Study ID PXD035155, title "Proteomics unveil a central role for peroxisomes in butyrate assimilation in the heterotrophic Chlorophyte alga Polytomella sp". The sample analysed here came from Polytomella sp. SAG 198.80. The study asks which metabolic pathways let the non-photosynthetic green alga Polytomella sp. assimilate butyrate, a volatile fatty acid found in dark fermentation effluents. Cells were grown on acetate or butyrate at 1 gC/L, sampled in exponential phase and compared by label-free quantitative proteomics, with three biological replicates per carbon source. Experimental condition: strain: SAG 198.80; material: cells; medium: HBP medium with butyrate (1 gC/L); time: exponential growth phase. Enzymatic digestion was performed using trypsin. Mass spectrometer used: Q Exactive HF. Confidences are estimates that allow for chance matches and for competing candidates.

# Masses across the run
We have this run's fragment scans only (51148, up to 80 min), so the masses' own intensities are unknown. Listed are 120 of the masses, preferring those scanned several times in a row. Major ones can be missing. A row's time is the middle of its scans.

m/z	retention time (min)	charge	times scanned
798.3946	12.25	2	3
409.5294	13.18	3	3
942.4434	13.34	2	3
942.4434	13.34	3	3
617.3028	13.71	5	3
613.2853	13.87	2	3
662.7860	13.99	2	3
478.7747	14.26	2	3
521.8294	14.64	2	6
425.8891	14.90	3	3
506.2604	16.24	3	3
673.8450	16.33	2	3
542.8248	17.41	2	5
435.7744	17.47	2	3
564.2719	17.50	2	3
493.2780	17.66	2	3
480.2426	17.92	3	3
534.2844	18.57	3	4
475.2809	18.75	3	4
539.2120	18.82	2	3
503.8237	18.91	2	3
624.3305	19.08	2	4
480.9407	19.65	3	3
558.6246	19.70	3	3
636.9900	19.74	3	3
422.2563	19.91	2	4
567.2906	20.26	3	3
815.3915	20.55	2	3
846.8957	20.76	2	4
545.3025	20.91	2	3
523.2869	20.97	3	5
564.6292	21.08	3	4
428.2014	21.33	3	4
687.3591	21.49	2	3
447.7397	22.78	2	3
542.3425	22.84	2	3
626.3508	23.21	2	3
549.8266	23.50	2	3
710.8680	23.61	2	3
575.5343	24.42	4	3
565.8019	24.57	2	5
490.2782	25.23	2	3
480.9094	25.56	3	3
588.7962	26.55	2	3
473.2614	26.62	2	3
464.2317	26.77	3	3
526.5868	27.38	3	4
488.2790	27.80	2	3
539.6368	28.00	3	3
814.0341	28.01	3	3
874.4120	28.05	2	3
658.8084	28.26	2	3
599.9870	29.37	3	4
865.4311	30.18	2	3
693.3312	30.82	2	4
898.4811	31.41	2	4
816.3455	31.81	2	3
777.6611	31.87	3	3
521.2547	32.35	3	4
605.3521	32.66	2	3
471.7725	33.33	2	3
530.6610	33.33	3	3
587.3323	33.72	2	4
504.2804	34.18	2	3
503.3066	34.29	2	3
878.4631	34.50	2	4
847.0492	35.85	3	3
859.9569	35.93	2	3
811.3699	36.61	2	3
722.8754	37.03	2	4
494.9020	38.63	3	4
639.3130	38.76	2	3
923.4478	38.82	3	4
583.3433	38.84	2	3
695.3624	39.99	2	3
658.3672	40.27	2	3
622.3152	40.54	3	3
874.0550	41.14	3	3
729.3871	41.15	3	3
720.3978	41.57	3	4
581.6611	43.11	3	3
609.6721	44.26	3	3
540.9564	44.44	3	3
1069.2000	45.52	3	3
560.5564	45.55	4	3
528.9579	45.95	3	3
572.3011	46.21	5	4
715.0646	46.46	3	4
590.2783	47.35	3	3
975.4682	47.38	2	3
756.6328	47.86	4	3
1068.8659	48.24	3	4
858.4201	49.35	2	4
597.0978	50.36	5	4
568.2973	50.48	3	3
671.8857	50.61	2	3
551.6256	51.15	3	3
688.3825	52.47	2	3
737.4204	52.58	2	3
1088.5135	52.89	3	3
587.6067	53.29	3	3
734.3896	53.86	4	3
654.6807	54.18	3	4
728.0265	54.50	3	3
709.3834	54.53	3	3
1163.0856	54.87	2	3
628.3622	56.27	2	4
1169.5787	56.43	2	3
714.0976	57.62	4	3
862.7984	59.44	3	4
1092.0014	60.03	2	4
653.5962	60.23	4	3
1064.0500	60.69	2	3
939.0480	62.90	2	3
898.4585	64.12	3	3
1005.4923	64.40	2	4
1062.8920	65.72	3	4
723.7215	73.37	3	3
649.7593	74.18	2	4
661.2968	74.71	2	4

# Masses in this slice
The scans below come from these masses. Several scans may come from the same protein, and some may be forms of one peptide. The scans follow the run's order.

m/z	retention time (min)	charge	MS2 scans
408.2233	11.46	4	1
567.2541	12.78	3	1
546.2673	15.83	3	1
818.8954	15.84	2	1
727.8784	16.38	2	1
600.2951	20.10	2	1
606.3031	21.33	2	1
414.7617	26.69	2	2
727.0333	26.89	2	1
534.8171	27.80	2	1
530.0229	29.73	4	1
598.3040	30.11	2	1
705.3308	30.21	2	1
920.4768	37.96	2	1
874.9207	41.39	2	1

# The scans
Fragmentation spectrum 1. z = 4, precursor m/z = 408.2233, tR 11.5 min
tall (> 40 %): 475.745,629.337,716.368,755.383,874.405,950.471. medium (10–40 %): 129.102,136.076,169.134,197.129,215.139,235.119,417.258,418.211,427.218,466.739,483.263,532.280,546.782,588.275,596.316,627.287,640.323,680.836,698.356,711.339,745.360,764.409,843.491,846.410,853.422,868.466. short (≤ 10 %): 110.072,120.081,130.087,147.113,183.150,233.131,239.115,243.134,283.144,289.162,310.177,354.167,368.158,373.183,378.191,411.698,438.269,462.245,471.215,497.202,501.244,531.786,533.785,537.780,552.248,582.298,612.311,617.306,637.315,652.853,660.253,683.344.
Assigned peaks: y6 716.368; y5 629.337; y8++ 475.745; y7 853.422; y3 417.258; y6-H2O 698.356; y11++ 596.316; y7++ 427.218; a2 215.139; y8-H2O++ 466.739; y10++ 546.782; int PH 235.119; int PV-CO 169.134; y1-H2O 129.102; y4 532.280; int PV 197.129; y7-H2O++ 418.211; y5-NH3 612.311; b2 243.134; H immonium 110.072; y1 147.113; int PVVAA 438.269; y1-NH3 130.087; y10-H2O++ 537.780
Rank 1: LEPVVAAPHSPDNRK
Assignment confidence: 0.99
Source protein: Aconitase/3-isopropylmalate dehydratase large subunit alpha/beta/alpha domain-containing protein (PPAR00522_LOCUS15009, A0A7S0YKB9, Polytomella parva)

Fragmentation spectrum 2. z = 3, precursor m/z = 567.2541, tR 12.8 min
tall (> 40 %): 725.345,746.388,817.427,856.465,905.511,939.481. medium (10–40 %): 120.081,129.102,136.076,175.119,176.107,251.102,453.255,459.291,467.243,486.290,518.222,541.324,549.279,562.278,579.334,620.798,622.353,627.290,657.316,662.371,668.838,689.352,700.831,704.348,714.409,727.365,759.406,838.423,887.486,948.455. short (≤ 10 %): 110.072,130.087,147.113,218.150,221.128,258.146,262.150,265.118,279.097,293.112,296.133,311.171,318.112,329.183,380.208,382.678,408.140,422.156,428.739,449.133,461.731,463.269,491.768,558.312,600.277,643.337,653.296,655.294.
Assigned peaks: y7 856.465; Y immonium 136.076; y1-H2O 129.102; y5 622.353; F immonium 120.081; y6 759.406; y4 459.291; y1 147.113; a2 221.128; H immonium 110.072; y1-NH3 130.087; int M(+15.99)DGE 449.133; y2 218.150; y3-NH3 329.183; y6++ 380.208; y7++ 428.739
Rank 1: FTM(+15.99)DGEM(+15.99)PHYLQAK
Assignment confidence: 0.90
Source protein: Aconitase/3-isopropylmalate dehydratase large subunit alpha/beta/alpha domain-containing protein (PPAR00522_LOCUS15009, A0A7S0YKB9, Polytomella parva)

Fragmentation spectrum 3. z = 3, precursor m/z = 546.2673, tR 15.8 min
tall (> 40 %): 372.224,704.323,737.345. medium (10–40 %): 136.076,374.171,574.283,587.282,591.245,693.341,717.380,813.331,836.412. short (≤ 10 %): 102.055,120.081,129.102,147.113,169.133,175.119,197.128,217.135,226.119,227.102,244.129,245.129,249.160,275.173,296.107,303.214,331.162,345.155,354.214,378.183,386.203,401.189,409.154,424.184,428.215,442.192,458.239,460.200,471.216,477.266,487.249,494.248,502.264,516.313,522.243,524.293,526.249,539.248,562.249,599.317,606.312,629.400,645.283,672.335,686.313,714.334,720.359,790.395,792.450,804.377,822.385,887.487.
Assigned peaks: y4 372.224; y7 737.345; b6 704.323; y6 574.283; int PFE 374.171; Y immonium 136.076; y8 836.412; b6-H2O 686.313; y1-H2O 129.102; int PGA 226.119; y5 487.249; int PV-CO 169.133; y9-H2O++ 458.239; y5++ 244.129; y4-H2O 354.214; int PVYSD 562.249; y3 275.173; b7++ 401.189; int KPFE 502.264; F immonium 120.081; y1 147.113; int PV 197.128; int PF-CO 217.135; b3 331.162; E immonium 102.055; b4 428.215; int PF 245.129; int EP 227.102
Rank 1: SDKPFEPVYSDPGAK
Assignment confidence: 0.99
Source protein: Aconitase/3-isopropylmalate dehydratase large subunit alpha/beta/alpha domain-containing protein (PPAR00522_LOCUS15009, A0A7S0YKB9, Polytomella parva)

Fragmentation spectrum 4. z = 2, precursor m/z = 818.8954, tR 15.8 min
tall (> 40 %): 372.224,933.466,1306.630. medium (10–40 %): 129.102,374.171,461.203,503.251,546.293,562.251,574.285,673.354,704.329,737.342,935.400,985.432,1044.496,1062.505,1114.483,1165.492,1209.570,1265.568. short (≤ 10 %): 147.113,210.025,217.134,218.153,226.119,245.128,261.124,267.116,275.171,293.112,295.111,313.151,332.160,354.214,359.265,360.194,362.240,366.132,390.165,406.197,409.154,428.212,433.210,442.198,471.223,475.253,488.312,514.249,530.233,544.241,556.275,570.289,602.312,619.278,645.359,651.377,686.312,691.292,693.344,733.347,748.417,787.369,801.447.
The same neutral mass as scan 3, in a different charge state and at about the same time. The peaks in common include scan 3's b4, b6, y1, y3, y4, y6 and y7.
Assigned peaks: y9 933.466; y12 1306.630; y4 372.224; b11 1265.568; y6 574.285; y10 1062.505; int PVYSD 562.251; y11 1209.570; b6 704.329; int PFE 374.171; y7 737.342; y10-H2O 1044.496; y1-H2O 129.102; int PGA 226.119; int PFEPV 570.289; b6-H2O 686.312; int PF 245.128; int PF-CO 217.134; b3-H2O 313.151; y4-H2O 354.214; y3 275.171; int PFEP 471.223; y6-H2O 556.275; y1 147.113; b4 428.212; int YSD 366.132; int PVY 360.194; y2 218.153
Rank 1: SDKPFEPVYSDPGAK
Assignment confidence: 0.99
Source protein: Aconitase/3-isopropylmalate dehydratase large subunit alpha/beta/alpha domain-containing protein (PPAR00522_LOCUS15009, A0A7S0YKB9, Polytomella parva)

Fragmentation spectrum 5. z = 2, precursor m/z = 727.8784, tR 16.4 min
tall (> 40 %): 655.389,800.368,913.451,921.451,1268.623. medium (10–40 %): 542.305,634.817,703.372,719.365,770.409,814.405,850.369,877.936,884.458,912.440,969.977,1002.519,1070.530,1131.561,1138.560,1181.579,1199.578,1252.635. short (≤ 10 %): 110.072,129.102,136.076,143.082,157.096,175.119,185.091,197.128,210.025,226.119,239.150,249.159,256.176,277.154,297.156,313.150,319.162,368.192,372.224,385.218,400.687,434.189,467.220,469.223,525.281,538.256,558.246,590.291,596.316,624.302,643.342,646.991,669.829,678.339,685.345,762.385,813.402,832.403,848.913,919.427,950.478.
Assigned peaks: b6 800.368; y6 655.389; b7 913.451; y10 1199.578; y9 1070.530; precursor-NH3++ 719.365; y5 542.305; b9 1138.560; y8 884.458; y10-H2O 1181.579; y7 770.409; y11-NH3++ 669.829; b5 685.345; y5-NH3 525.281; b2-NH3 239.150; y1 175.119; y11++ 678.339; b3-NH3 368.192; b3 385.218; int PQ 226.119; b6++ 400.687; int PQA 297.156; b2 256.176; int AA 143.082
Rank 1: VREWNDLPQAAR
Assignment confidence: 0.99
Source protein: Adenylosuccinate synthetase (A6XGV9, Polytomella parva)

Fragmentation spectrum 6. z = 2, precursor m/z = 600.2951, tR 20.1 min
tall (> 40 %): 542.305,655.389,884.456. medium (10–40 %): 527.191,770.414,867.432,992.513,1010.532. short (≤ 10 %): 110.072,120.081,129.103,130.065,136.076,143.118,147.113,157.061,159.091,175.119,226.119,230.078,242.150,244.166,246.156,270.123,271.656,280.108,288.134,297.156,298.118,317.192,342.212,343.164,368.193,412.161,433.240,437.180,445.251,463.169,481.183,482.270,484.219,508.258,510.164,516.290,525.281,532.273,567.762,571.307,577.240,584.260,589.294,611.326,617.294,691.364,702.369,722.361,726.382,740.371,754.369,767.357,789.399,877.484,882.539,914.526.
Relative to scan 5, the neutral mass is about 255.17 Da lighter. Recurring here: scan 5's y1, y5, y6, y7 and y8.
Assigned peaks: y5 542.305; y8 884.456; y6 655.389; y7 770.414; y8-NH3 867.432; b4-H2O 527.191; y5-NH3 525.281; b3-H2O 412.161; y1 175.119; b2-H2O 298.118; a2 288.134; y4 445.251; int PQA 297.156; int ND 230.078; int PQ 226.119; y3 317.192; W immonium 159.091; y2 246.156; int PQAA 368.193; y5++ 271.656; int NDL 343.164
Rank 1: EWNDLPQAAR
Assignment confidence: 0.99
Source protein: Adenylosuccinate synthetase (A6XGV9, Polytomella parva)

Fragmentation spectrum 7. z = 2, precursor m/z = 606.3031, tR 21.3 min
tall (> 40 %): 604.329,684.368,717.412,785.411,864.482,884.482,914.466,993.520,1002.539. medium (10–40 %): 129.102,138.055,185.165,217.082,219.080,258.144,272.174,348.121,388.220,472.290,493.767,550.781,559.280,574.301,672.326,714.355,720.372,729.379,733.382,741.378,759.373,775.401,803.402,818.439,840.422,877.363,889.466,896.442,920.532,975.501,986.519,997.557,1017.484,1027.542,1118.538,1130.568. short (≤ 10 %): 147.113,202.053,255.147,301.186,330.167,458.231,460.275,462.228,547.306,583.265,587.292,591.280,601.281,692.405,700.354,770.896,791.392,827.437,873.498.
Assigned peaks: y6 604.329; y9 993.520; y7 717.412; y8 864.482; y9-H2O 975.501; b3 348.121; y2-H2O 258.144; precursor-CH4SO++ 574.301; y1-H2O 129.102; b2 219.080; y1 147.113; y4 460.275; y5 547.306
Rank 1: AM(+15.99)EFIGSAIEK
Assignment confidence: 0.99
Source protein: Aconitase/3-isopropylmalate dehydratase large subunit alpha/beta/alpha domain-containing protein (PPAR00522_LOCUS15009, A0A7S0YKB9, Polytomella parva)

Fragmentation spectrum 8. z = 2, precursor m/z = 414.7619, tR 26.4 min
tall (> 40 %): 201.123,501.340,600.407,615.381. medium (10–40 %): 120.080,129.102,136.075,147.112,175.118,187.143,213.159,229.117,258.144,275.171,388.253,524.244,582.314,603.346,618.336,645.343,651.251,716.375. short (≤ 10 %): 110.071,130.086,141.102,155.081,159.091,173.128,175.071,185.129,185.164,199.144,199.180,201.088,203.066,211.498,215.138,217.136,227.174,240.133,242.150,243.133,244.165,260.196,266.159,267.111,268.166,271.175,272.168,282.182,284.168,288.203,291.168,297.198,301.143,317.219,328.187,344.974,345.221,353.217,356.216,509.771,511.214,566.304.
Assigned peaks: y5 600.407; a2 201.123; y4 501.340; y3 388.253; b2 229.117; y2-NH3 258.144; y1-H2O 129.102; y2 275.171; y1 147.112; y1-NH3 130.086; b3 328.187
Rank 1: DLVLLQK
Assignment confidence: 0.99
Source protein: Uncharacterized protein (PPAR00522_LOCUS1429, A0A7S0UPW5, Polytomella parva)

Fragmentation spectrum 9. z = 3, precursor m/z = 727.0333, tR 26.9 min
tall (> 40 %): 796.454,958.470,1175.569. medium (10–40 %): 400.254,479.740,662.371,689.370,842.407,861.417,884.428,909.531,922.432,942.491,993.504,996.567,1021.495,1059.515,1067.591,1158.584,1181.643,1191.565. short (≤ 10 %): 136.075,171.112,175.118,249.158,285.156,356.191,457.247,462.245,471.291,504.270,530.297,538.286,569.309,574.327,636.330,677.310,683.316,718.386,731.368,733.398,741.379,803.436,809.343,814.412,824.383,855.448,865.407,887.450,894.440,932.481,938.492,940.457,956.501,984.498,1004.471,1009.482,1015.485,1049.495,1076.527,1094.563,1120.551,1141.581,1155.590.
Assigned peaks: y8 958.470; b10 1021.495; b9 922.432; y7 861.417; y9 1059.515; y5 689.370; y10 1158.584; y8++ 479.740; a10 993.504; y16++ 884.428; b10-NH3 1004.471; y8-H2O 940.457; b8 865.407; int PGDNIW 683.316; a9 894.440; y3 462.245; y1 175.118
Rank 1: ILANHSNN(+0.98)GVVTPGDNIWTR
Assignment confidence: 0.85
Runners-up: ILANHSN(+0.98)NGVVTPGDNIWTR (0.10)
The fragments leave the site open.
Source protein: Aconitase/3-isopropylmalate dehydratase large subunit alpha/beta/alpha domain-containing protein (PPAR00522_LOCUS15009, A0A7S0YKB9, Polytomella parva)

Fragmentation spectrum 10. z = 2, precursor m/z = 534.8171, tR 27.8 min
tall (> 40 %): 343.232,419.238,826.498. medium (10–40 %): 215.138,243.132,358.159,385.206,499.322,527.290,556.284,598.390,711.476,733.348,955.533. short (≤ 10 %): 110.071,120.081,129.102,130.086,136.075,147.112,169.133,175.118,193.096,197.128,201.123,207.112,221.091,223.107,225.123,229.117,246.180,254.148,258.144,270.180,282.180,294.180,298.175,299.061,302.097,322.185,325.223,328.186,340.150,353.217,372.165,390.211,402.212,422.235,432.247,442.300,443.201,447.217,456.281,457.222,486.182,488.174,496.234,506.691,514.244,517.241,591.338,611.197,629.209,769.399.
Assigned peaks: y3 343.232; y8 826.498; y6 598.390; y5 499.322; b3 358.159; a2 215.138; y9 955.533; y7 711.476; int DLVG 385.206; b2 243.132; y1 147.112; int VP 197.128; y1-H2O 129.102; y2 246.180; int VP-CO 169.133; y4 442.300; y3-H2O 325.223; int DL-CO 201.123; int DL 229.117; int DLV 328.186; b3-H2O 340.150; int GVP 254.148; y1-NH3 130.086; int VGVP 353.217; int LVG 270.180; b2-H2O 225.123
Rank 1: LEDLVGVPVK
Assignment confidence: 0.99
Source protein: Adenylosuccinate synthetase (A6XGV9, Polytomella parva)

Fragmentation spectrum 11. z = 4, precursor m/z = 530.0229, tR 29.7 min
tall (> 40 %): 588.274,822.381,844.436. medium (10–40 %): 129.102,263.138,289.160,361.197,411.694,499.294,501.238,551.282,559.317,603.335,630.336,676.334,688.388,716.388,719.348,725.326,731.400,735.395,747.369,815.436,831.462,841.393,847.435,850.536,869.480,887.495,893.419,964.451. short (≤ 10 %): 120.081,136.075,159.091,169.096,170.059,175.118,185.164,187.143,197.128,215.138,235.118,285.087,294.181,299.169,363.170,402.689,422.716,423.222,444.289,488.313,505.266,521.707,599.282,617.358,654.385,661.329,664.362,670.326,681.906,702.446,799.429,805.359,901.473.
Assigned peaks: y7 822.381; y5 588.274; y9 964.451; y15++ 815.436; y8 893.419; y2 289.160; y4 501.238; y7++ 411.694; y6 725.326; b7-NH3 841.393; b5-NH3 599.282; W immonium 159.091; y1 175.118; y7-H2O++ 402.689; int PV 197.128; int PH 235.118; y7-NH3 805.359; int AP 169.096; y6++ 363.170
Rank 1: WDVSKLEPVVAAPHSPDNR
Assignment confidence: 0.99
Source protein: Aconitase/3-isopropylmalate dehydratase large subunit alpha/beta/alpha domain-containing protein (PPAR00522_LOCUS15009, A0A7S0YKB9, Polytomella parva)

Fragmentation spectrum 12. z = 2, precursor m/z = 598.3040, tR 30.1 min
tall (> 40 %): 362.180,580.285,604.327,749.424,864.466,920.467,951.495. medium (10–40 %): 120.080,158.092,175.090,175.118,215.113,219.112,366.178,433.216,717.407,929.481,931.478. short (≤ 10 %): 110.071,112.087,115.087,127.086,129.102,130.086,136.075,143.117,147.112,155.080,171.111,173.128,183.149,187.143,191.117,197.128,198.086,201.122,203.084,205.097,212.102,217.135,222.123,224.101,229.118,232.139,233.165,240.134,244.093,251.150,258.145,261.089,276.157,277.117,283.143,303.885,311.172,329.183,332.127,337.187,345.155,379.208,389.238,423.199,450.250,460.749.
Compared with scan 7, the neutral mass is about 16.00 Da lighter. Recurring here: that scan's y1, y6, y7 and y8. Shifted by that mass: scan 7's b2 to 203.084, b3 to 332.127.
Assigned peaks: y6 604.327; y8 864.466; y7 717.407; F immonium 120.080; a2 175.090; y1-H2O 129.102; b3 332.127; b2 203.084; y1 147.112; y3 389.238; y2-H2O 258.145; y2 276.157; int IGSA 329.183; y1-NH3 130.086
Rank 1: AMEFIGSAIEK
Assignment confidence: 0.99
Source protein: Aconitase/3-isopropylmalate dehydratase large subunit alpha/beta/alpha domain-containing protein (PPAR00522_LOCUS15009, A0A7S0YKB9, Polytomella parva)

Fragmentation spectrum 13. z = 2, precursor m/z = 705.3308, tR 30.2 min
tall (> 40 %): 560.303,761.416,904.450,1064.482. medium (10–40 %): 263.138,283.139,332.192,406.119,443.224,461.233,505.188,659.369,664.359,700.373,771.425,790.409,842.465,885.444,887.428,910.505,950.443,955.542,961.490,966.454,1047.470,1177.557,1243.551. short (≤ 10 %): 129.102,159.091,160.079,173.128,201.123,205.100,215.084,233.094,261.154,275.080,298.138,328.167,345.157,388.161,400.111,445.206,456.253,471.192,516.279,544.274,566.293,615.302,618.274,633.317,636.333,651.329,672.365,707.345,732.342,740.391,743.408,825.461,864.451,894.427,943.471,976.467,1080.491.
Assigned peaks: y10 1064.482; y9 904.450; y6 560.303; y7 659.369; y11 1177.557; y8 790.409; y5 461.233; y4 332.192; int C(+57.02)NM 406.119; y5-H2O 443.224; int C(+57.02)NMV 505.188; y9-NH3 887.428; b2-H2O 215.084; b3-H2O 328.167; y3 261.154; b2 233.094; a2 205.100; int C(+57.02)N 275.080; int NMV 345.157; y1-H2O 129.102; int IC(+57.02)N 388.161
Rank 1: MTIC(+57.02)NMVVEAGGK
Assignment confidence: 0.99
Source protein: Aconitase/3-isopropylmalate dehydratase large subunit alpha/beta/alpha domain-containing protein (PPAR00522_LOCUS15009, A0A7S0YKB9, Polytomella parva)

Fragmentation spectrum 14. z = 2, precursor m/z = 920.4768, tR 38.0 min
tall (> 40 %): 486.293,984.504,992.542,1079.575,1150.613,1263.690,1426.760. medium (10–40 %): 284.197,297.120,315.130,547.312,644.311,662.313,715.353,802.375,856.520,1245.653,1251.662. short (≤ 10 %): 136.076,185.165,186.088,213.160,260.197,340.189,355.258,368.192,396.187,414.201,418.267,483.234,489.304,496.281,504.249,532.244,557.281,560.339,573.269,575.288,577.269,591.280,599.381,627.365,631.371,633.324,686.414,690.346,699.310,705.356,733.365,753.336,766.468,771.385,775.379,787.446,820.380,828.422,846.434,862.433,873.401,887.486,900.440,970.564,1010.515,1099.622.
Assigned peaks: y11 1079.575; y12 1150.613; y10 992.542; y14 1426.760; y13 1263.690; b3 315.130; b3-H2O 297.120; y6 560.339; b4-H2O 396.187; y5 489.304; y2 260.197; b4 414.201; y4 418.267; b6 690.346; Y immonium 136.076; int PYTAA 504.249; int GQ 186.088
Rank 1: EGQVYLASPYTAAASALK
Assignment confidence: 0.99
Source protein: Aconitase/3-isopropylmalate dehydratase large subunit alpha/beta/alpha domain-containing protein (PPAR00522_LOCUS15009, A0A7S0YKB9, Polytomella parva)

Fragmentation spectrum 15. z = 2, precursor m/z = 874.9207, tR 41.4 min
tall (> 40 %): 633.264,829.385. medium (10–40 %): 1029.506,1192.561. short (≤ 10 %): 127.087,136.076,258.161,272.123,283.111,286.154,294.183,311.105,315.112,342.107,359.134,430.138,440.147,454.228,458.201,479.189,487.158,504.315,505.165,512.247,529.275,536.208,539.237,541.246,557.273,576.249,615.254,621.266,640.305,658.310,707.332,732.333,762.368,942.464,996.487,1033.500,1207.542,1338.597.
Assigned peaks: y6 633.264; y8 829.385; y11 1192.561; y10 1029.506; y9 942.464; int PGC(+57.02)D 430.138; y6-H2O 615.254; b4 458.201; int WGD 359.134; y5 536.208; b2 286.154; a2 258.161; y4 479.189; y7 732.333; a5 529.275; b5 557.273; int PVP 294.183; Y immonium 136.076; int PGC(+57.02) 315.112; int PGC(+57.02)DG 487.158; int GDV 272.123
Rank 1: VWGDVYSLPVPGC(+57.02)DGK
Assignment confidence: 0.99
Source protein: Aconitase/3-isopropylmalate dehydratase large subunit alpha/beta/alpha domain-containing protein (PPAR00522_LOCUS15009, A0A7S0YKB9, Polytomella parva)

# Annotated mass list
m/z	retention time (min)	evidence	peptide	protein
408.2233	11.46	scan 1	LEPVVAAPHSPDNRK	Aconitase/3-isopropylmalate dehydratase large subunit alpha/beta/alpha domain-containing protein (A0A7S0YKB9)
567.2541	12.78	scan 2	FTM(+15.99)DGEM(+15.99)PHYLQAK	Aconitase/3-isopropylmalate dehydratase large subunit alpha/beta/alpha domain-containing protein (A0A7S0YKB9)
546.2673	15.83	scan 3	SDKPFEPVYSDPGAK	Aconitase/3-isopropylmalate dehydratase large subunit alpha/beta/alpha domain-containing protein (A0A7S0YKB9)
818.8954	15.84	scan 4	SDKPFEPVYSDPGAK	Aconitase/3-isopropylmalate dehydratase large subunit alpha/beta/alpha domain-containing protein (A0A7S0YKB9)
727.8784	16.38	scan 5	VREWNDLPQAAR	Adenylosuccinate synthetase (A6XGV9)
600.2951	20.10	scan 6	EWNDLPQAAR	Adenylosuccinate synthetase (A6XGV9)
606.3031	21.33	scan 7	AM(+15.99)EFIGSAIEK	Aconitase/3-isopropylmalate dehydratase large subunit alpha/beta/alpha domain-containing protein (A0A7S0YKB9)
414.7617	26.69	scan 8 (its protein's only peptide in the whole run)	DLVLLQK	Uncharacterized protein (A0A7S0UPW5) (rests on one peptide)
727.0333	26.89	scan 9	ILANHSNN(+0.98)GVVTPGDNIWTR (site uncertain)	Aconitase/3-isopropylmalate dehydratase large subunit alpha/beta/alpha domain-containing protein (A0A7S0YKB9)
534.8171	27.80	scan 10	LEDLVGVPVK	Adenylosuccinate synthetase (A6XGV9)
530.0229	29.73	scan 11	WDVSKLEPVVAAPHSPDNR	Aconitase/3-isopropylmalate dehydratase large subunit alpha/beta/alpha domain-containing protein (A0A7S0YKB9)
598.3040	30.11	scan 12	AMEFIGSAIEK	Aconitase/3-isopropylmalate dehydratase large subunit alpha/beta/alpha domain-containing protein (A0A7S0YKB9)
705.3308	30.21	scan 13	MTIC(+57.02)NMVVEAGGK	Aconitase/3-isopropylmalate dehydratase large subunit alpha/beta/alpha domain-containing protein (A0A7S0YKB9)
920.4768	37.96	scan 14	EGQVYLASPYTAAASALK	Aconitase/3-isopropylmalate dehydratase large subunit alpha/beta/alpha domain-containing protein (A0A7S0YKB9)
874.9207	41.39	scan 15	VWGDVYSLPVPGC(+57.02)DGK	Aconitase/3-isopropylmalate dehydratase large subunit alpha/beta/alpha domain-containing protein (A0A7S0YKB9)

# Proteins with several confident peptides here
- Scans 1, 2, 3, 4, 7, 9, 11, 12, 13, 14 and 15: 9 peptides of Aconitase/3-isopropylmalate dehydratase large subunit alpha/beta/alpha domain-containing protein (PPAR00522_LOCUS15009, A0A7S0YKB9, Polytomella parva). These scans cover residues 48-67, 214-227, 246-256, 263-275, 293-307, 314-333, 386-401 and 456-473 of its 483 residues.
- Scans 5, 6 and 10: 3 peptides of Adenylosuccinate synthetase (A6XGV9, Polytomella parva). These scans cover residues 74-85 and 91-100 of its 119 residues.